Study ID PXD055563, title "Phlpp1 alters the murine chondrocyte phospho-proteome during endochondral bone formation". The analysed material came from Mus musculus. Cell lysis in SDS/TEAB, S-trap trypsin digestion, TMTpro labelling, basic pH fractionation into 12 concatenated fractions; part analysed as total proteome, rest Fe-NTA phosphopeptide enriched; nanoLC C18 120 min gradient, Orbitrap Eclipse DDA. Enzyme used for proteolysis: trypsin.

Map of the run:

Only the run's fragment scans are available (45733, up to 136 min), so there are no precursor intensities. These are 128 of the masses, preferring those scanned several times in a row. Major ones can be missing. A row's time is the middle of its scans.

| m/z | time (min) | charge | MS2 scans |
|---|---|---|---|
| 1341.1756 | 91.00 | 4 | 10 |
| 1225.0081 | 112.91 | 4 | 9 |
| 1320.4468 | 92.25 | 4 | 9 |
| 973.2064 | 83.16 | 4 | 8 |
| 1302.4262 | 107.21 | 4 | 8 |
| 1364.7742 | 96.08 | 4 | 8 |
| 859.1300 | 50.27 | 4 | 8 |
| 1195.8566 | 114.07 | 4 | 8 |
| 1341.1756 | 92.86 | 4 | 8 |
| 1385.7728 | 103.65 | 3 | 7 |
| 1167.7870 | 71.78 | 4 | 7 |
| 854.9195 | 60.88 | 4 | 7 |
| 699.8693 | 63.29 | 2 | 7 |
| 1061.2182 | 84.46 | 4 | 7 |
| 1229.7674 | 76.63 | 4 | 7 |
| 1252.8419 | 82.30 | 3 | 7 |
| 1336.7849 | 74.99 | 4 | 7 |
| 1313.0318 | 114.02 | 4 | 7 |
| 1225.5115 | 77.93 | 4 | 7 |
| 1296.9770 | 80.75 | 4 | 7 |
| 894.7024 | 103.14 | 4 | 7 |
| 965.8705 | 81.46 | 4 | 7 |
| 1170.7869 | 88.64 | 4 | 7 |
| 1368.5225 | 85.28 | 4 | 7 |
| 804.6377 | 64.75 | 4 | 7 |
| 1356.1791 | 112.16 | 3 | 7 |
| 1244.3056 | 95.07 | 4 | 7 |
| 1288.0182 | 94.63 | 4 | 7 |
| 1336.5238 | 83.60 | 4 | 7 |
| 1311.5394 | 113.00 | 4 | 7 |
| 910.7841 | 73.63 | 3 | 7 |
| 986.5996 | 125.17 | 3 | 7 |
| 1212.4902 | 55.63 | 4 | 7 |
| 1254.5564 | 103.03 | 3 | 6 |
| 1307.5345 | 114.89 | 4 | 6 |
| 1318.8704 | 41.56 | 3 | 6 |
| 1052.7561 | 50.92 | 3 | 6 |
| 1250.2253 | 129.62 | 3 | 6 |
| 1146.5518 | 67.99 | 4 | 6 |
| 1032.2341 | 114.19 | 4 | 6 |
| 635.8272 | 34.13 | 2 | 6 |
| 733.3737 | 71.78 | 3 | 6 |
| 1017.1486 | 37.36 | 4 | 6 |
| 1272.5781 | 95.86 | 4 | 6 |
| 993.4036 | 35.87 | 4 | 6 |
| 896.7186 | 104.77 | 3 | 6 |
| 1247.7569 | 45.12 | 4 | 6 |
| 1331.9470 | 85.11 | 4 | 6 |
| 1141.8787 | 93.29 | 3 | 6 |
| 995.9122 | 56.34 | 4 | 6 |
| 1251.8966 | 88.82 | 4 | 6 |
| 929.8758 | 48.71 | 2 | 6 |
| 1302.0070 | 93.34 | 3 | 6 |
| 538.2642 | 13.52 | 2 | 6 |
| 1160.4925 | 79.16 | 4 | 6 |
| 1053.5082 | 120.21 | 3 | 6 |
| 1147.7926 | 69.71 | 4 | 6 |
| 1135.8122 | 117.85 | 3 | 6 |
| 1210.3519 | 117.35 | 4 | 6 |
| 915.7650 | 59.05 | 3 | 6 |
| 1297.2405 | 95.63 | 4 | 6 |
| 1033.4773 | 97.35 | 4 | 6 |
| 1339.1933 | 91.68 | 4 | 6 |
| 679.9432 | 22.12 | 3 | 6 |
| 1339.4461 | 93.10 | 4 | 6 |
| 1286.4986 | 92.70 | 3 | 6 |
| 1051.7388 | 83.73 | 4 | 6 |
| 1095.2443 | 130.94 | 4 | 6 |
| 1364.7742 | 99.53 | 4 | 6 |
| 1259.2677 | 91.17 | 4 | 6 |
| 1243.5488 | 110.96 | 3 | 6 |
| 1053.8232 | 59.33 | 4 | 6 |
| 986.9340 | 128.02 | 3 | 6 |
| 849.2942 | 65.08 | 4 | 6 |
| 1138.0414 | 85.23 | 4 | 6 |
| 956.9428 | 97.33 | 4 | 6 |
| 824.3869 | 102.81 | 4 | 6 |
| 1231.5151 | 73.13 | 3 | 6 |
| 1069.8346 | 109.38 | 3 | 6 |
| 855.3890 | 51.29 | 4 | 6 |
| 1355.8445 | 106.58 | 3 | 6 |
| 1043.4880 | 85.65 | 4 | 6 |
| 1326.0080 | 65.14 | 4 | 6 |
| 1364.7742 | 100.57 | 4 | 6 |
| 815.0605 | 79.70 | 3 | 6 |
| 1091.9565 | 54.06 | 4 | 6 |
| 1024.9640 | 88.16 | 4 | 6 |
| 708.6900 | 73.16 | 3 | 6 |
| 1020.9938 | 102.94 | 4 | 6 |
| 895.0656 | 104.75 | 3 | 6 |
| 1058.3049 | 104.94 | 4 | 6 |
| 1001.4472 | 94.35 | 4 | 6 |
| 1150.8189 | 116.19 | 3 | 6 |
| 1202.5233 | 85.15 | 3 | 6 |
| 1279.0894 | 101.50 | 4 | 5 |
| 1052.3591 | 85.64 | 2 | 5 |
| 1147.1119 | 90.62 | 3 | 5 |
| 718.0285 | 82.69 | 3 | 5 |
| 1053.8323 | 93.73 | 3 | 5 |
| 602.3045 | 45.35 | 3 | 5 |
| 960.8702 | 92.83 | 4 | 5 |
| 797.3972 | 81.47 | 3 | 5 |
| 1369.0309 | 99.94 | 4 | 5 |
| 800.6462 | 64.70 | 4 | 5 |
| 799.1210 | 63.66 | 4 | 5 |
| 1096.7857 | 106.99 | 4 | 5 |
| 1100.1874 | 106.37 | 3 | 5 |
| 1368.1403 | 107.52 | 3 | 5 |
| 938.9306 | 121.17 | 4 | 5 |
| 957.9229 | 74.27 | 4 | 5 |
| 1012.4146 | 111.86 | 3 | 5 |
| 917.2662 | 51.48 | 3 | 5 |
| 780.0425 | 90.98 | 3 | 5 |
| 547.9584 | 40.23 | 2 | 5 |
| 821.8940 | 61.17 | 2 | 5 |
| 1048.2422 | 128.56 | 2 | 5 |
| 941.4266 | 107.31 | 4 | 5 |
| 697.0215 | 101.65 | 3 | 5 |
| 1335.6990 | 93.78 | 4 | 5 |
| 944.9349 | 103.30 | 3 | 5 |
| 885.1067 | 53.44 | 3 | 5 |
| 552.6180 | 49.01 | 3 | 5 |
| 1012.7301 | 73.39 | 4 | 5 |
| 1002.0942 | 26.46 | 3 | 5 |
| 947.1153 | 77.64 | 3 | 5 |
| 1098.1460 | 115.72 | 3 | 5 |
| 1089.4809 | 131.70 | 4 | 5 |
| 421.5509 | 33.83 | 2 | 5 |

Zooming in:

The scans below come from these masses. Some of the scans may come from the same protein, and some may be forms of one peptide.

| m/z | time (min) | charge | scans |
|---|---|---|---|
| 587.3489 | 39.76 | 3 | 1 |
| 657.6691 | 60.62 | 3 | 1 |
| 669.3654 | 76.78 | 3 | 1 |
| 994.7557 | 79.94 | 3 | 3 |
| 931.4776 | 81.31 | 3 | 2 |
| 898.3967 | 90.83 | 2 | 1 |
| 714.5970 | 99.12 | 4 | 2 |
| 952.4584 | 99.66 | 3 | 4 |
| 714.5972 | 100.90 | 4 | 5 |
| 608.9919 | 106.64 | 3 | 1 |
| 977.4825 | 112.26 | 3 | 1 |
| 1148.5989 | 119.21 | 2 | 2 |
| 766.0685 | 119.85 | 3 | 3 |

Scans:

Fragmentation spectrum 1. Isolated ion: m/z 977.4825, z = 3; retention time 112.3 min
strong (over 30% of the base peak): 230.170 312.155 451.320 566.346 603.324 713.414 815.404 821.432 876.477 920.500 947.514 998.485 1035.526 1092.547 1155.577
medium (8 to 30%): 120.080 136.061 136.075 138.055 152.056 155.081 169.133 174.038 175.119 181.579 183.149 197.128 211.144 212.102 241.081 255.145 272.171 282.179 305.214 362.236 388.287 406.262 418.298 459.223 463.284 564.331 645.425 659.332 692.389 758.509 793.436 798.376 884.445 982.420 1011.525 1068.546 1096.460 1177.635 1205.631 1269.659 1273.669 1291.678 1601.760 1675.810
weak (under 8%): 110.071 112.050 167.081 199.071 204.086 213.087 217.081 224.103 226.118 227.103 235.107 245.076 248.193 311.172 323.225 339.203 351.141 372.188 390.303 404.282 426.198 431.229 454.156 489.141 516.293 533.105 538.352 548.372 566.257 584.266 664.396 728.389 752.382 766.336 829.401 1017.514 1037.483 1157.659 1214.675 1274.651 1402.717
Assigned peaks: 451.320 [y1 +K[TMTpro]], 566.346 [y2 +D], 713.414 [y3 +F], 876.477 [y4 +Y], 947.514 [y5 +A], 1157.659 [y7 +PL], 1214.675 [y8 +G], 362.236 [b1 +[TMTpro]-G], 463.284 [b2 +T], 564.331 [b3 +T], 692.389 [b4 +Q], 821.432 [b5 +E], 920.500 [b6 +V], 1035.526 [b7 +D], 1092.547 [b8 +G], 1205.631 [b9 +L], 1017.514 [b7-H2O], 1274.651 [b10-H3PO4], 1402.717 [b11-H3PO4], 1675.810 [b14-H3PO4], 664.396 [a4], 793.436 [a5], 1177.635 [a9], 155.081 [int(GP)], 183.149 [int(PL-CO)], 199.071 [int(TD-H2O)], 211.144 [int(PL)], 217.081 [int(TD)], 235.107 [int(AY)], 282.179 [int(PLA)], 339.203 [int(GPLA)], 120.080 [immonium F], 136.075 [immonium Y], 305.214 [whole tag]
Best hit: [TMTpro]-GTTQEVDGLS[Phospho]QTDGPLAYFDK[TMTpro] 0.75 / [TMTpro]-GTTQEVDGLSQT[Phospho]DGPLAYFDK[TMTpro] 0.25
Protein: Phospholipid-transporting ATPase 11C (Atp11c, Q9QZW0)

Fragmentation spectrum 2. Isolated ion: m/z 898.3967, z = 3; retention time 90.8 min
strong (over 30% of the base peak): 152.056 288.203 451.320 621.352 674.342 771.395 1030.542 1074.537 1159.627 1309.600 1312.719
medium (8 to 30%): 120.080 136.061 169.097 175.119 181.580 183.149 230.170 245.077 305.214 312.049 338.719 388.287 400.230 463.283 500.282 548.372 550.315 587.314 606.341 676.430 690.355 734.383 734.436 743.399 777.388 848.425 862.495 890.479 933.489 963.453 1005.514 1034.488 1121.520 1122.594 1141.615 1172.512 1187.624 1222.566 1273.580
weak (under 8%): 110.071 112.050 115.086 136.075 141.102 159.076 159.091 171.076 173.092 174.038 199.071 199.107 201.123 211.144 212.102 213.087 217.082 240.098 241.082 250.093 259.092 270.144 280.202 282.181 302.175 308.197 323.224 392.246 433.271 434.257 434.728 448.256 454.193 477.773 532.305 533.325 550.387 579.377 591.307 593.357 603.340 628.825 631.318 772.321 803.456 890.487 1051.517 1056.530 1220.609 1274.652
Assigned peaks: 175.119 [y1 +R], 288.203 [y2 +L], 500.282 [y4 +PD], 587.314 [y5 +S], 734.383 [y6 +F], 848.425 [y7 +N], 963.453 [y8 +D], 1034.488 [y9 +A], 1121.520 [y10 +S], 1222.566 [y11 +T], 1309.600 [y12 +S], 392.246 [b1 +[TMTpro]-S], 463.283 [b2 +A], 550.315 [b3 +S], 621.352 [b4 +A], 734.436 [b5 +I], 532.305 [b3-H2O], 603.340 [b4-H2O], 803.456 [b6-H3PO4], 890.487 [b7-H3PO4], 1005.514 [b8-H3PO4], 1172.512 [b9-H3PO4], 593.357 [a4], 120.080 [immonium F], 305.214 [whole tag]
Best hit: [TMTpro]-SASAIS[Phospho]SDS[Phospho]ISTSADNFSPDLR with an M+1 precursor 0.65 / [TMTpro]-SASAISS[Phospho]DS[Phospho]ISTSADNFSPDLR with an M+1 precursor 0.30
Protein: Phosphatidylinositol-3,5-bisphosphate 3-phosphatase MTMR2 (Mtmr2, Q9Z2D1)

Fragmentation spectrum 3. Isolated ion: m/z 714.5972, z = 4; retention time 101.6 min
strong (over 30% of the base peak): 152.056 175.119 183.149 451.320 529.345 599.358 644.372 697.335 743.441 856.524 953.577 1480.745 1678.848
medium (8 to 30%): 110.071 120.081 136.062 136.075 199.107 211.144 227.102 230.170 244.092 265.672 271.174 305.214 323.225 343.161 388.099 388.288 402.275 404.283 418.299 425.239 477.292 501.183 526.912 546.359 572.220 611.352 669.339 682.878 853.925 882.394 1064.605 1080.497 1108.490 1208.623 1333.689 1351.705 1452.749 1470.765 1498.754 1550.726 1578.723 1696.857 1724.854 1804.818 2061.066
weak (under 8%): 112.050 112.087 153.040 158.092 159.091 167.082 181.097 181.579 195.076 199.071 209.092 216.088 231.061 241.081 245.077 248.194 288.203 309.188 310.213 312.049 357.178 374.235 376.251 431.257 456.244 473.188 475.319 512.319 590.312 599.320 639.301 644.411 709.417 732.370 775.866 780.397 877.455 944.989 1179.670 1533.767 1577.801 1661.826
Assigned peaks: 175.119 [y1 +R], 288.203 [y2 +I], 529.345 [y4 +QL], 644.372 [y5 +D], 743.441 [y6 +V], 856.524 [y7 +L], 953.577 [y8 +P], 477.292 [y8++], 1179.670 [y10 +PE], 2061.066 [y18], 158.092 [y1-NH3], 271.174 [y2-NH3], 512.319 [y4-NH3], 1064.605 [y9-H2O], 265.672 [b2-H3PO4++], 697.335 [b3-H3PO4], 639.301 [b8-H3PO4++], 1578.723 [b11-H3PO4], 1804.818 [b13-H3PO4], 310.213 [int(PLV)], 343.161 [int(VDQ)], 357.178 [int(DQL)], 425.239 [int(PLVD)], 456.244 [int(LVDQ)], 112.087 [immonium R-NH3], 305.214 [whole tag]
Best hit: [TMTpro]-S[Phospho]RS[Phospho]PPDRDATEPEPLVDQLIR 0.85 / [TMTpro]-S[Phospho]RSPPDRDAT[Phospho]EPEPLVDQLIR 0.10
Protein: F-box/WD repeat-containing protein 8 (Fbxw8, Q8BIA4)

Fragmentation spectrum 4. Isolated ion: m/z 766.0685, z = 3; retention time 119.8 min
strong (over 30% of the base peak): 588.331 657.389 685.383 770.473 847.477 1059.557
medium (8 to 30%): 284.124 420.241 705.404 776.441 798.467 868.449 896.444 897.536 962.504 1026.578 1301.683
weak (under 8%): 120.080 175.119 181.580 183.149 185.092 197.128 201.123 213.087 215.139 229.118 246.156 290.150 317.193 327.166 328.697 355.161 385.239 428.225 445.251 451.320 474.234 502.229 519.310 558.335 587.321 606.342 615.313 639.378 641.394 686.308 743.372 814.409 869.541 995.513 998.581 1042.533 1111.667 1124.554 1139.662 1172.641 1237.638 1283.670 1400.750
Assigned peaks: 175.119 [y1 +R], 246.156 [y2 +A], 317.193 [y3 +A], 445.251 [y4 +Q], 558.335 [y5 +I], 705.404 [y6 +F], 776.441 [y7 +A], 847.477 [y8 +A], 962.504 [y9 +D], 1059.557 [y10 +P], 1172.641 [y11 +I], 1301.683 [y12 +E], 1400.750 [y13 +V], 420.241 [b1 +[TMTpro]-D], 519.310 [b2 +V], 686.308 [b3 +S[Phospho]], 896.444 [b5 +PI], 995.513 [b6 +V], 1124.554 [b7 +E], 1237.638 [b8 +I], 428.225 [y4-NH3], 1042.533 [y10-NH3], 1283.670 [y12-H2O], 588.331 [b3-H3PO4], 685.383 [b4-H3PO4], 798.467 [b5-H3PO4], 897.536 [b6-H3PO4], 1026.578 [b7-H3PO4], 1139.662 [b8-H3PO4], 868.449 [a5], 185.092 [int(PD-CO)], 201.123 [int(VE-CO)], 213.087 [int(PD)], 229.118 [int(VE)], 284.124 [int(PDA)], 290.150 [int(AAF)], 355.161 [int(PDAA)], 502.229 [int(PDAAF)], 615.313 [int(PDAAFI)], 120.080 [immonium F]
Best hit: [TMTpro]-DVS[Phospho]PIVEIPDAAFIQAAR 0.99
Protein: Intron Large complex component GCFC2 (Gcfc2, Q8BKT3)

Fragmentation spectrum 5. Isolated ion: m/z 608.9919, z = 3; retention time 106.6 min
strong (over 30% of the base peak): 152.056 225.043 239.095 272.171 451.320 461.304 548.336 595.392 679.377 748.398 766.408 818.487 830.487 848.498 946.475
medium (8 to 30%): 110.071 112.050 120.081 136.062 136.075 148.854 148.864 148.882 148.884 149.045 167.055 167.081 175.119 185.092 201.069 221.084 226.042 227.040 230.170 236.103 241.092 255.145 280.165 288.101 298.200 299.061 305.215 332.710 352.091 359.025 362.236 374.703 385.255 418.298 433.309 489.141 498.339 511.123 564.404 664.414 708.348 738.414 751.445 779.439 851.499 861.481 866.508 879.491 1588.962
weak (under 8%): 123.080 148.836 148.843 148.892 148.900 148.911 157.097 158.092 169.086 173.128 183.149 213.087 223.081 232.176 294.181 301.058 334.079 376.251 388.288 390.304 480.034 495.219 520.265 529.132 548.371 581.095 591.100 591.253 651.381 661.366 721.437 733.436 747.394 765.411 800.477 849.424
Assigned peaks: 175.119 [y1 +R], 272.171 [y2 +P], 385.255 [y3 +L], 498.339 [y4 +L], 595.392 [y5 +P], 298.200 [y5++], 849.424 [y7 +SS[Phospho]], 946.475 [y8 +P], 362.236 [b1 +[TMTpro]-G], 461.304 [b2 +V], 548.336 [b3 +S], 679.377 [b4 +M], 766.408 [b5 +S], 879.491 [b6 +L], 158.092 [y1-NH3], 255.145 [y2-NH3], 664.414 [y6-H3PO4], 332.710 [y6-H3PO4++], 751.445 [y7-H3PO4], 848.498 [y8-H3PO4], 661.366 [b4-H2O], 748.398 [b5-H2O], 861.481 [b6-H2O], 433.309 [a2], 651.381 [a4], 738.414 [a5], 851.499 [a6], 157.097 [int(PS-CO)], 167.081 [int(PS-H2O)], 185.092 [int(PS)], 334.079 [int(PSS[Phospho]-H2O)], 352.091 [int(PSS[Phospho])], 305.215 [whole tag]
Best hit: [TMTpro]-GVSMSLPSS[Phospho]PLLPR 0.98
Protein: Protein TANC1 (Tanc1, Q0VGY8)

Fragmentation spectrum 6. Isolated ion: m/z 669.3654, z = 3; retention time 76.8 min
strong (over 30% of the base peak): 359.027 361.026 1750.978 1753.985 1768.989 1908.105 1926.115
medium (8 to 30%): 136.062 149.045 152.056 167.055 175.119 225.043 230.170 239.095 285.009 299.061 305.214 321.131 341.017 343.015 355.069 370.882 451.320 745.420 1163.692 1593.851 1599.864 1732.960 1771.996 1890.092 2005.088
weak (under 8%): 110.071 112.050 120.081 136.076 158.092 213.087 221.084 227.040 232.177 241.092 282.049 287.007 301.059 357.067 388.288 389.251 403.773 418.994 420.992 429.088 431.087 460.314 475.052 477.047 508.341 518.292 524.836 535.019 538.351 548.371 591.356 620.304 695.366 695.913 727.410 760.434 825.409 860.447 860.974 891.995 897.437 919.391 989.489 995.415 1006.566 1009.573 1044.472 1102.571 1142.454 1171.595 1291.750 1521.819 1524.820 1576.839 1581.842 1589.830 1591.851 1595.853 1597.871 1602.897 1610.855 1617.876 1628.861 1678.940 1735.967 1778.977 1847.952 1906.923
Assigned peaks: 175.119 [y1 +R], 389.251 [y3 +TL], 518.292 [y4 +E], 745.420 [y6 +QV], 860.447 [y7 +D], 989.489 [y8 +E], 1102.571 [y9 +L], 695.366 [b6++], 158.092 [y1-NH3], 727.410 [y6-H2O], 1171.595 [y10-H3PO4], 403.773 [b2-H3PO4++], 460.314 [b3-H3PO4++], 524.836 [b4-H3PO4++], 1163.692 [b5-H3PO4], 1291.750 [b6-H3PO4], 695.913 [b7-H3PO4++], 760.434 [b8-H3PO4++], 305.214 [whole tag]
Best hit: [TMTpro]-K[TMTpro]S[Phospho]LEDQVETLR 0.90
Protein: Glucosidase 2 subunit beta (Prkcsh, O08795)

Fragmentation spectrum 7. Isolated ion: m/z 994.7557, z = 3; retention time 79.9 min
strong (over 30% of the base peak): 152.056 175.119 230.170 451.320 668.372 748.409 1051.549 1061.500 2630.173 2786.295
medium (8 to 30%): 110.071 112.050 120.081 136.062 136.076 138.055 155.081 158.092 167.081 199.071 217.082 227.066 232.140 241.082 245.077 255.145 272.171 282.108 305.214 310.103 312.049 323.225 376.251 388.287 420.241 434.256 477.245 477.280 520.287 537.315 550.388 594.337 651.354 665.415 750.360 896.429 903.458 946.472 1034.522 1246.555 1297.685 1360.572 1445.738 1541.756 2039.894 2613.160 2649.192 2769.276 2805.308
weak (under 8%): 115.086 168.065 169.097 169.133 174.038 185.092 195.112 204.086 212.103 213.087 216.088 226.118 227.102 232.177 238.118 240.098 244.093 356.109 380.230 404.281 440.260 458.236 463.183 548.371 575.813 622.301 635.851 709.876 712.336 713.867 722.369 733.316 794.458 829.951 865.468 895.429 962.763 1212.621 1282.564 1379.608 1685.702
Assigned peaks: 175.119 [y1 +R], 272.171 [y2 +P], 440.260 [y4 +PA], 537.315 [y5 +P], 594.337 [y6 +G], 651.354 [y7 +G], 748.409 [y8 +P], 1051.549 [b6], 575.813 [b7++ +V], 1297.685 [b8 +F], 713.867 [b9++ +E], 1541.756 [b10 +D], 158.092 [y1-NH3], 255.145 [y2-NH3], 520.287 [y5-NH3], 946.472 [y10-H3PO4], 1061.500 [y11-H3PO4], 1034.522 [b6-NH3], 212.103 [int(PGG)], 463.183 [int(PSYD)], 477.245 [int(PGGPPA)], 120.081 [immonium F], 136.076 [immonium Y], 305.214 [whole tag]
Best hit: [TMTpro]-QRPSYDVFEDS[Phospho]DDS[Phospho]EPGGPPAPR 0.99
Protein: Histone-lysine N-methyltransferase 2B (Kmt2b, O08550)

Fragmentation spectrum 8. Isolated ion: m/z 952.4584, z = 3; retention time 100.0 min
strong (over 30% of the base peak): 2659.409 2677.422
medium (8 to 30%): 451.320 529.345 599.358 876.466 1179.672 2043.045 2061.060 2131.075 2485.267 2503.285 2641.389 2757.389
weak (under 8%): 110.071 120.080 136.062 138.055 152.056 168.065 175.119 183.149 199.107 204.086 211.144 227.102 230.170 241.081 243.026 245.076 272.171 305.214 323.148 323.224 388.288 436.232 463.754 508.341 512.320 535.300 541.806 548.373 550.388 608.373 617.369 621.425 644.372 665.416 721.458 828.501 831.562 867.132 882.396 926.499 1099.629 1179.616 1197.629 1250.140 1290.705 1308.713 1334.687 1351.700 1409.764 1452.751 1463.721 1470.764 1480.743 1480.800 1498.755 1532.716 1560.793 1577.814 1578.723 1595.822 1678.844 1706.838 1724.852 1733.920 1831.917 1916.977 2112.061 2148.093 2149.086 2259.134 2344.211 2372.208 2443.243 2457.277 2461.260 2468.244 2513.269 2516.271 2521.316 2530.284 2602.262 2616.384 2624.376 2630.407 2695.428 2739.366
The same neutral mass as scan 3, at another charge, but 2 min earlier. Shared peaks include scan 3's y1, y4, y5, y10 and y18.
Assigned peaks: 175.119 [y1 +R], 529.345 [y4 +QLI], 644.372 [y5 +D], 1179.672 [y10], 1308.713 [y11 +E], 1409.764 [y12 +T], 1480.800 [y13 +A], 1595.822 [y14 +D], 876.466 [y15++ +R], 2061.060 [y18 +PPD], 512.320 [y4-NH3], 1290.705 [y11-H2O], 1577.814 [y14-H2O], 1733.920 [y15-H2O], 2043.045 [y18-H2O], 1578.723 [b11-H3PO4], 305.214 [whole tag]
Best hit: [TMTpro]-S[Phospho]RS[Phospho]PPDRDATEPEPLVDQLIR 0.75 / [TMTpro]-SRS[Phospho]PPDRDAT[Phospho]EPEPLVDQLIR 0.15 / [TMTpro]-S[Phospho]RSPPDRDAT[Phospho]EPEPLVDQLIR 0.10
Protein: F-box/WD repeat-containing protein 8 (Fbxw8, Q8BIA4)

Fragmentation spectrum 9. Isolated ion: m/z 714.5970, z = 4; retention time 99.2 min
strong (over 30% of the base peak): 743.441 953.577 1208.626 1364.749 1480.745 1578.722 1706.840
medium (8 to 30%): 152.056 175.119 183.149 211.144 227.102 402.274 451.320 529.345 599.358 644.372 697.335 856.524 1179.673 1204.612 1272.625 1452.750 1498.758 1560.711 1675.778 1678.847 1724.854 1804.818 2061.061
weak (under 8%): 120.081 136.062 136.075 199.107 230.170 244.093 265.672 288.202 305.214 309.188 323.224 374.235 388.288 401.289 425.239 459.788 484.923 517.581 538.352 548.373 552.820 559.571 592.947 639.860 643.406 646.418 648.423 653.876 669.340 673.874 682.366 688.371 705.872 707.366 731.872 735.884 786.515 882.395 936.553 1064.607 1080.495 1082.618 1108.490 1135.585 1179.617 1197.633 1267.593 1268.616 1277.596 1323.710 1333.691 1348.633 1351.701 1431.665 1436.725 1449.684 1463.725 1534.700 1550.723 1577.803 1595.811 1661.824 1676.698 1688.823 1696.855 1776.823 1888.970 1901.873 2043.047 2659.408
Same precursor as scan 3, but 2 min earlier. Shared peaks include that scan's y2, y4, y5, y6, y7, y8, y10 and y18.
Assigned peaks: 175.119 [y1 +R], 288.202 [y2 +I], 401.289 [y3 +L], 529.345 [y4 +Q], 644.372 [y5 +D], 743.441 [y6 +V], 856.524 [y7 +L], 953.577 [y8 +P], 1082.618 [y9 +E], 1179.673 [y10 +P], 2061.061 [y18], 1676.698 [b11], 559.571 [b11+++], 936.553 [y8-NH3], 1064.607 [y9-H2O], 1577.803 [y14-H2O], 2043.047 [y18-H2O], 265.672 [b2-H3PO4++], 697.335 [b3-H3PO4], 1277.596 [b8-H3PO4], 1348.633 [b9-H3PO4], 1449.684 [b10-H3PO4], 1578.722 [b11-H3PO4], 1675.778 [b12-H3PO4], 1804.818 [b13-H3PO4], 1901.873 [b14-H3PO4], 425.239 [int(PLVD)], 305.214 [whole tag]
Best hit: [TMTpro]-S[Phospho]RS[Phospho]PPDRDATEPEPLVDQLIR 0.98
Protein: F-box/WD repeat-containing protein 8 (Fbxw8, Q8BIA4)

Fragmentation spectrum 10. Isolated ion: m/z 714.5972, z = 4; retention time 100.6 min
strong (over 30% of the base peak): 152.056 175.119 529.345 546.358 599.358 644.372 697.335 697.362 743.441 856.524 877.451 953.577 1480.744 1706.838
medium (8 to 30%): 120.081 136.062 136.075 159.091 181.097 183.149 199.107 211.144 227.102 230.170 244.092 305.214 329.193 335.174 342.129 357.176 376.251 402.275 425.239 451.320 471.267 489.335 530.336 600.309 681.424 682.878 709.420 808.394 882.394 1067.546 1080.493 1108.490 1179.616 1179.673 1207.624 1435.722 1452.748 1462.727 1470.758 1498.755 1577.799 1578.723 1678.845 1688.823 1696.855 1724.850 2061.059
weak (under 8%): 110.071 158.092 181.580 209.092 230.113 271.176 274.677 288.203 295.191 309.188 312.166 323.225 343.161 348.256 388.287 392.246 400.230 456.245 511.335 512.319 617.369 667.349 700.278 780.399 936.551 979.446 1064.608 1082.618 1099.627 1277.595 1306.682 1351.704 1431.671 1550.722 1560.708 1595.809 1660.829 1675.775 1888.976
Same precursor as scan 3. A modification may sit on another residue here, which would move the fragments between the two sites. Recurring here: scan 3's y1, y2, y4, y5, y6, y7, y8 and y10.
Assigned peaks: 175.119 [y1 +R], 288.203 [y2 +I], 529.345 [y4 +QL], 644.372 [y5 +D], 743.441 [y6 +V], 856.524 [y7 +L], 953.577 [y8 +P], 1082.618 [y9 +E], 1179.673 [y10 +P], 392.246 [b1 +[TMTpro]-S], 274.677 [b2++ +R], 158.092 [y1-NH3], 271.176 [y2-NH3], 511.335 [y4-H2O], 512.319 [y4-NH3], 936.551 [y8-NH3], 1064.608 [y9-H2O], 530.336 [b2-H2O], 617.369 [b3-H3PO4], 697.335 [b3-H2O], 309.188 [b3-H3PO4++], 1277.595 [b8-H2O], 1578.723 [b11-H3PO4], 343.161 [int(VDQ)], 357.176 [int(DQL)], 425.239 [int(PLVD)], 456.245 [int(LVDQ)], 305.214 [whole tag]
Best hit: [TMTpro]-SRS[Phospho]PPDRDAT[Phospho]EPEPLVDQLIR 0.95
Protein: F-box/WD repeat-containing protein 8 (Fbxw8, Q8BIA4)

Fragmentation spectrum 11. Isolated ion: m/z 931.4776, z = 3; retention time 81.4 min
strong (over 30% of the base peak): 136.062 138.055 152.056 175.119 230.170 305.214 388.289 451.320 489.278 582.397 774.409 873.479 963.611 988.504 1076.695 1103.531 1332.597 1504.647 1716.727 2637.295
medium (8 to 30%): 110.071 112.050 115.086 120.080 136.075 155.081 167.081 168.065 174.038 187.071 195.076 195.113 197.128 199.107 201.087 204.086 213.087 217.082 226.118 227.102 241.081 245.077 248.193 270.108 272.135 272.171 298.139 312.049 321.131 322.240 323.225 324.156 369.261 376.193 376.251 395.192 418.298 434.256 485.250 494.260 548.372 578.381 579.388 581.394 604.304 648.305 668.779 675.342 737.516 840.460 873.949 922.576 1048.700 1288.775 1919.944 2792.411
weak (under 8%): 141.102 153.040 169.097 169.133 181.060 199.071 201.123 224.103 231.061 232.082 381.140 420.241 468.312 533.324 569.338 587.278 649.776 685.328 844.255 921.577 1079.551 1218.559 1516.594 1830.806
Assigned peaks: 175.119 [y1 +R], 376.193 [y3 +SN], 489.278 [y4 +I], 604.304 [y5 +D], 675.342 [y6 +A], 774.409 [y7 +V], 873.479 [y8 +V], 988.504 [y9 +D], 1103.531 [y10 +D], 1218.559 [y11 +D], 1332.597 [y12 +N], 1504.647 [y14 +GD], 1716.727 [y16 +PD], 737.516 [b1 +[TMTpro]-K[TMTpro]], 369.261 [b1++], 963.611 [b3 +PE], 1076.695 [b4 +L], 1288.775 [b6 +PD], 1919.944 [b12], 272.135 [y2-NH3], 587.278 [y5-NH3], 1048.700 [a4], 2792.411 [precursor], 270.108 [int(PDG)], 305.214 [whole tag]
Best hit: [TMTpro]-K[TMTpro]PELPDGDNDDDVVADISNR 0.99
Protein: Scinderin (Scin, Q60604)

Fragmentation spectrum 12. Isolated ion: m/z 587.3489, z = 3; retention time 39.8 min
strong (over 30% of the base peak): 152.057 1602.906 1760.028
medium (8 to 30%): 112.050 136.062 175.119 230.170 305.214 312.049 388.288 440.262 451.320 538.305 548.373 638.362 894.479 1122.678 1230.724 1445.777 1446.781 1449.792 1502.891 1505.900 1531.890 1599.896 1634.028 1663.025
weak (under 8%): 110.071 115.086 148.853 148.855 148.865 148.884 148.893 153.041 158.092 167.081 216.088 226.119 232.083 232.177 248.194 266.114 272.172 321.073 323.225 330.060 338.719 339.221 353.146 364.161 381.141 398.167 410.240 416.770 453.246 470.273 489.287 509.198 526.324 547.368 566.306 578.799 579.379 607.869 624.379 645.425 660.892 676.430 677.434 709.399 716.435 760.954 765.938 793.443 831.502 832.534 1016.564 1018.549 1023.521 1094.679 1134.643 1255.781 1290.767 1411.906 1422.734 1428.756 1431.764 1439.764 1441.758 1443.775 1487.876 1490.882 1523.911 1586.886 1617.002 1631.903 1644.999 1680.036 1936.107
Assigned peaks: 175.119 [y1 +R], 470.273 [y4 +PPT], 638.362 [y6 +PA], 709.399 [y7 +A], 894.479 [y9 +GQ], 1023.521 [y10 +E], 526.324 [b4++], 1122.678 [b5 +A], 1290.767 [b7 +PA], 158.092 [y1-NH3], 453.246 [y4-NH3], 1094.679 [a5], 1760.028 [precursor], 305.214 [whole tag]
Best hit: [TMTpro]-K[TMTpro]EGQAPAPPTR 0.90
Protein: Scinderin (Scin, Q60604)

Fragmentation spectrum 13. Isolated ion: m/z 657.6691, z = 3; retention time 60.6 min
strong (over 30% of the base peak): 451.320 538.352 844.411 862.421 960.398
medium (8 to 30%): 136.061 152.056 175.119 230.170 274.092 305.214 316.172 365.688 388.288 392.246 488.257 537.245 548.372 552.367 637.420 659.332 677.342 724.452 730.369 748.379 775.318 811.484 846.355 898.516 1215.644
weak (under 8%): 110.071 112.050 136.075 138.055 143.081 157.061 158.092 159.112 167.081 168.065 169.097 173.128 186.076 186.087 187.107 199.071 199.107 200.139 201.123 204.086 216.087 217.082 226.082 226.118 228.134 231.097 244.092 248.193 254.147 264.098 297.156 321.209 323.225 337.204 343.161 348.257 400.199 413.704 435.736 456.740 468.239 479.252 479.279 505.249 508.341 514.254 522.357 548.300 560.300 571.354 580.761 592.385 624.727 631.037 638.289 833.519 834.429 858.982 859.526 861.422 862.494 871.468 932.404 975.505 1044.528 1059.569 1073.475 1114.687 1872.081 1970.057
Assigned peaks: 451.320 [y1 +K[TMTpro]], 538.352 [y2 +S], 637.420 [y3 +V], 724.452 [y4 +S], 811.484 [y5 +S], 898.516 [y6 +S], 392.246 [b1 +[TMTpro]-S], 479.279 [b2 +S], 775.318 [b4 +S[Phospho]E], 846.355 [b5 +A], 960.398 [b6 +N], 1073.475 [b7 +I], 548.300 [b3-H3PO4], 677.342 [b4-H3PO4], 748.379 [b5-H3PO4], 862.421 [b6-H3PO4], 975.505 [b7-H3PO4], 932.404 [a6], 158.092 [int(AN-CO)], 159.112 [int(SV-CO)], 169.097 [int(SV-H2O)], 173.128 [int(IS-CO)], 186.087 [int(AN)], 187.107 [int(SV)], 200.139 [int(NI-CO)], 201.123 [int(IS)], 228.134 [int(NI)], 305.214 [whole tag]
Best hit: [TMTpro]-SSS[Phospho]EANISSSVSK[TMTpro] 0.95
Protein: CDKN2A-interacting protein (Cdkn2aip, Q8BI72)

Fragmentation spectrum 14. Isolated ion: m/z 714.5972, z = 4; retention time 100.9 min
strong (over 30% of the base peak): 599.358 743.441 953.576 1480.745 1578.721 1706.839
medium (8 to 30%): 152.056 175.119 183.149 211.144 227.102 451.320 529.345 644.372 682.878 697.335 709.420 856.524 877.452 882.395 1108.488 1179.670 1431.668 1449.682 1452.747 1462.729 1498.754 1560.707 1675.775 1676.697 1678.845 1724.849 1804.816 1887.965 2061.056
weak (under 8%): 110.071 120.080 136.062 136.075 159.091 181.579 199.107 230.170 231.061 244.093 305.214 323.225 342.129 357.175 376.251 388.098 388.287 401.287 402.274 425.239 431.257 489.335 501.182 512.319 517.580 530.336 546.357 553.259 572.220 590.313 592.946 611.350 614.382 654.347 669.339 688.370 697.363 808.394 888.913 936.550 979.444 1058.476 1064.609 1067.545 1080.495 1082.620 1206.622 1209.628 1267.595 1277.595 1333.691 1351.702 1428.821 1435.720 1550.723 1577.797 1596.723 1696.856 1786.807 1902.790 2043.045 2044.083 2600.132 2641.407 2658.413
The same precursor as scan 3. Shared peaks include scan 3's y1, y4, y5, y6, y7, y8, y10 and y18.
Assigned peaks: 175.119 [y1 +R], 401.287 [y3 +LI], 529.345 [y4 +Q], 644.372 [y5 +D], 743.441 [y6 +V], 856.524 [y7 +L], 953.576 [y8 +P], 1082.620 [y9 +E], 1179.670 [y10 +P], 2061.056 [y18], 1676.697 [b11], 1902.790 [b13 +PE], 512.319 [y4-NH3], 936.550 [y8-NH3], 1064.609 [y9-H2O], 2043.045 [y18-H2O], 530.336 [b2-H3PO4], 697.335 [b3-H3PO4], 1277.595 [b8-H3PO4], 1449.682 [b10-H3PO4], 1578.721 [b11-H3PO4], 1675.775 [b12-H3PO4], 1804.816 [b13-H3PO4], 183.149 [int(PL-CO)], 199.107 [int(EP-CO)], 211.144 [int(PL)], 227.102 [int(EP)], 244.093 [int(DQ)], 357.175 [int(DQL)], 425.239 [int(PLVD)], 305.214 [whole tag]
Best hit: [TMTpro]-S[Phospho]RS[Phospho]PPDRDATEPEPLVDQLIR 0.99
Protein: F-box/WD repeat-containing protein 8 (Fbxw8, Q8BIA4)

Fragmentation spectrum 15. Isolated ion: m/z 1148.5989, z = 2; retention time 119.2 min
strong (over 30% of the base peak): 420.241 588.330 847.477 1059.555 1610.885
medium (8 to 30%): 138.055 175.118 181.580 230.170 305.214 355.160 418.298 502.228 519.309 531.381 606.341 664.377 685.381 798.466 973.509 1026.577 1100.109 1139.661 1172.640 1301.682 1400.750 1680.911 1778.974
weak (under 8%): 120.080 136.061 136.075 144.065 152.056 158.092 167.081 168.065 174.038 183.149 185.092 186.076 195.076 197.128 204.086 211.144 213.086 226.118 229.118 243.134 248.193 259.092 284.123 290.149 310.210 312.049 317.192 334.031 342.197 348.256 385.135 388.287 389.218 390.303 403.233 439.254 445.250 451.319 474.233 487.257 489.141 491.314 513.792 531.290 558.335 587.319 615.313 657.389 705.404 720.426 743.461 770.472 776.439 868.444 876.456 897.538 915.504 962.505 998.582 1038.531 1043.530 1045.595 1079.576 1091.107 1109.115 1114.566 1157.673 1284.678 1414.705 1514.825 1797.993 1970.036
The same neutral mass as scan 4, at another charge. Recurring here: that scan's y6, y7, y8, y9, y10, y11, y12 and y13.
Assigned peaks: 175.118 [y1 +R], 317.192 [y3 +AA], 445.250 [y4 +Q], 558.335 [y5 +I], 705.404 [y6 +F], 776.439 [y7 +A], 847.477 [y8 +A], 962.505 [y9 +D], 1059.555 [y10 +P], 1172.640 [y11 +I], 1301.682 [y12 +E], 1400.750 [y13 +V], 1610.885 [y15 +PI], 420.241 [b1 +[TMTpro]-D], 519.309 [b2 +V], 158.092 [y1-NH3], 1778.974 [y17-H3PO4], 588.330 [b3-H3PO4], 685.381 [b4-H3PO4], 798.466 [b5-H3PO4], 897.538 [b6-H3PO4], 1026.577 [b7-H3PO4], 1139.661 [b8-H3PO4], 491.314 [a2], 183.149 [int(PI-CO)], 185.092 [int(PD-CO)], 211.144 [int(PI)], 213.086 [int(PD)], 229.118 [int(VE)], 243.134 [int(EI)], 284.123 [int(PDA)], 290.149 [int(AAF)], 310.210 [int(PIV)], 355.160 [int(PDAA)], 389.218 [int(FIQ)], 403.233 [int(AAFI)], 439.254 [int(PIVE)], 502.228 [int(PDAAF)], 615.313 [int(PDAAFI)], 120.080 [immonium F], 305.214 [whole tag]
Best hit: [TMTpro]-DVS[Phospho]PIVEIPDAAFIQAAR 0.99
Protein: Intron Large complex component GCFC2 (Gcfc2, Q8BKT3)

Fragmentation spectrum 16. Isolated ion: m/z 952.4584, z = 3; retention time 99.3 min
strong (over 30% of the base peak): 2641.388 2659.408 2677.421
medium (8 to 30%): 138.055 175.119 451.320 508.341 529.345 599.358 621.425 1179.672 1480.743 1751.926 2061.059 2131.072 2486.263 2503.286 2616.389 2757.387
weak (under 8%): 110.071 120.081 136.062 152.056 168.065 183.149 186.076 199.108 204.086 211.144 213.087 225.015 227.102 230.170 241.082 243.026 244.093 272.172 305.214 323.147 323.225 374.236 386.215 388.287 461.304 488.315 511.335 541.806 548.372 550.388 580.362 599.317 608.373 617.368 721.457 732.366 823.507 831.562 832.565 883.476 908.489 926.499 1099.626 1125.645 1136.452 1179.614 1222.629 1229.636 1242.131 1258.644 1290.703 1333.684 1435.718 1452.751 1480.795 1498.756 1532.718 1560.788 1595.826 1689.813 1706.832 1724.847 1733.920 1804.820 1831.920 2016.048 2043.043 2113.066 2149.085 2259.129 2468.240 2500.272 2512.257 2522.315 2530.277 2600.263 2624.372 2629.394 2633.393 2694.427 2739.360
Assigned peaks: 175.119 [y1 +R], 529.345 [y4 +QLI], 541.806 [y9++], 1179.672 [y10 +P], 1560.788 [y13 +AT[Phospho]E], 1831.920 [y15 +RD], 511.335 [y4-H2O], 1290.703 [y11-H2O], 1733.920 [y15-H3PO4], 2043.043 [y18-H3PO4], 617.368 [b3-H3PO4], 926.499 [b6-H3PO4], 599.317 [b8-H3PO4++], 1804.820 [b13-H3PO4], 305.214 [whole tag]
Best hit: [TMTpro]-S[Phospho]RSPPDRDAT[Phospho]EPEPLVDQLIR 0.40 / [TMTpro]-SRS[Phospho]PPDRDAT[Phospho]EPEPLVDQLIR 0.25 / [TMTpro]-S[Phospho]RS[Phospho]PPDRDATEPEPLVDQLIR 0.20
Protein: F-box/WD repeat-containing protein 8 (Fbxw8, Q8BIA4)

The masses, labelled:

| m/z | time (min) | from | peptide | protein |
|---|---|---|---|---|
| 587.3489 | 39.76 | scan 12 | [TMTpro]-K[TMTpro]EGQAPAPPTR | Scin |
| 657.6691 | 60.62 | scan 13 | [TMTpro]-SSS[Phospho]EANISSSVSK[TMTpro] | Cdkn2aip |
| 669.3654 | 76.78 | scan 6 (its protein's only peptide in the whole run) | [TMTpro]-K[TMTpro]S[Phospho]LEDQVETLR | Prkcsh (rests on one peptide) |
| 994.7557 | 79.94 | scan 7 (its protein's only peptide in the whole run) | [TMTpro]-QRPSYDVFEDS[Phospho]DDS[Phospho]EPGGPPAPR | Kmt2b (rests on one peptide) |
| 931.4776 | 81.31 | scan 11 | [TMTpro]-K[TMTpro]PELPDGDNDDDVVADISNR | Scin |
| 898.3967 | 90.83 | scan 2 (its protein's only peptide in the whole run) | [TMTpro]-SASAIS[Phospho]SDS[Phospho]ISTSADNFSPDLR with an M+1 precursor (site uncertain) | Mtmr2 (rests on one peptide) |
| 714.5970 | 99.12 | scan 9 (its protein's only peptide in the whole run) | [TMTpro]-S[Phospho]RS[Phospho]PPDRDATEPEPLVDQLIR | Fbxw8 (rests on one peptide) |
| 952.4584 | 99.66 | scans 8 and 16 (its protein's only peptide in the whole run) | [TMTpro]-S[Phospho]RS[Phospho]PPDRDATEPEPLVDQLIR (site uncertain) | Fbxw8 (rests on one peptide) |
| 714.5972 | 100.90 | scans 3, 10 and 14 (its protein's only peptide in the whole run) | [TMTpro]-S[Phospho]RS[Phospho]PPDRDATEPEPLVDQLIR | Fbxw8 (rests on one peptide) |
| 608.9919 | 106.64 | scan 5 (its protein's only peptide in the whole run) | [TMTpro]-GVSMSLPSS[Phospho]PLLPR | Tanc1 (rests on one peptide) |
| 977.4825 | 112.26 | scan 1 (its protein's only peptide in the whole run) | [TMTpro]-GTTQEVDGLS[Phospho]QTDGPLAYFDK[TMTpro] (site uncertain) | Atp11c (rests on one peptide) |
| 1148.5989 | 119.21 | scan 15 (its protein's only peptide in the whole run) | [TMTpro]-DVS[Phospho]PIVEIPDAAFIQAAR | Gcfc2 (rests on one peptide) |
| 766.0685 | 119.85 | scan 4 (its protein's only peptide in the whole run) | [TMTpro]-DVS[Phospho]PIVEIPDAAFIQAAR | Gcfc2 (rests on one peptide) |

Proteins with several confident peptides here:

- Scans 11 and 12: 2 peptides of Scinderin (Scin, Q60604). These scans cover residues 227-246 and 501-511 of its 715 residues.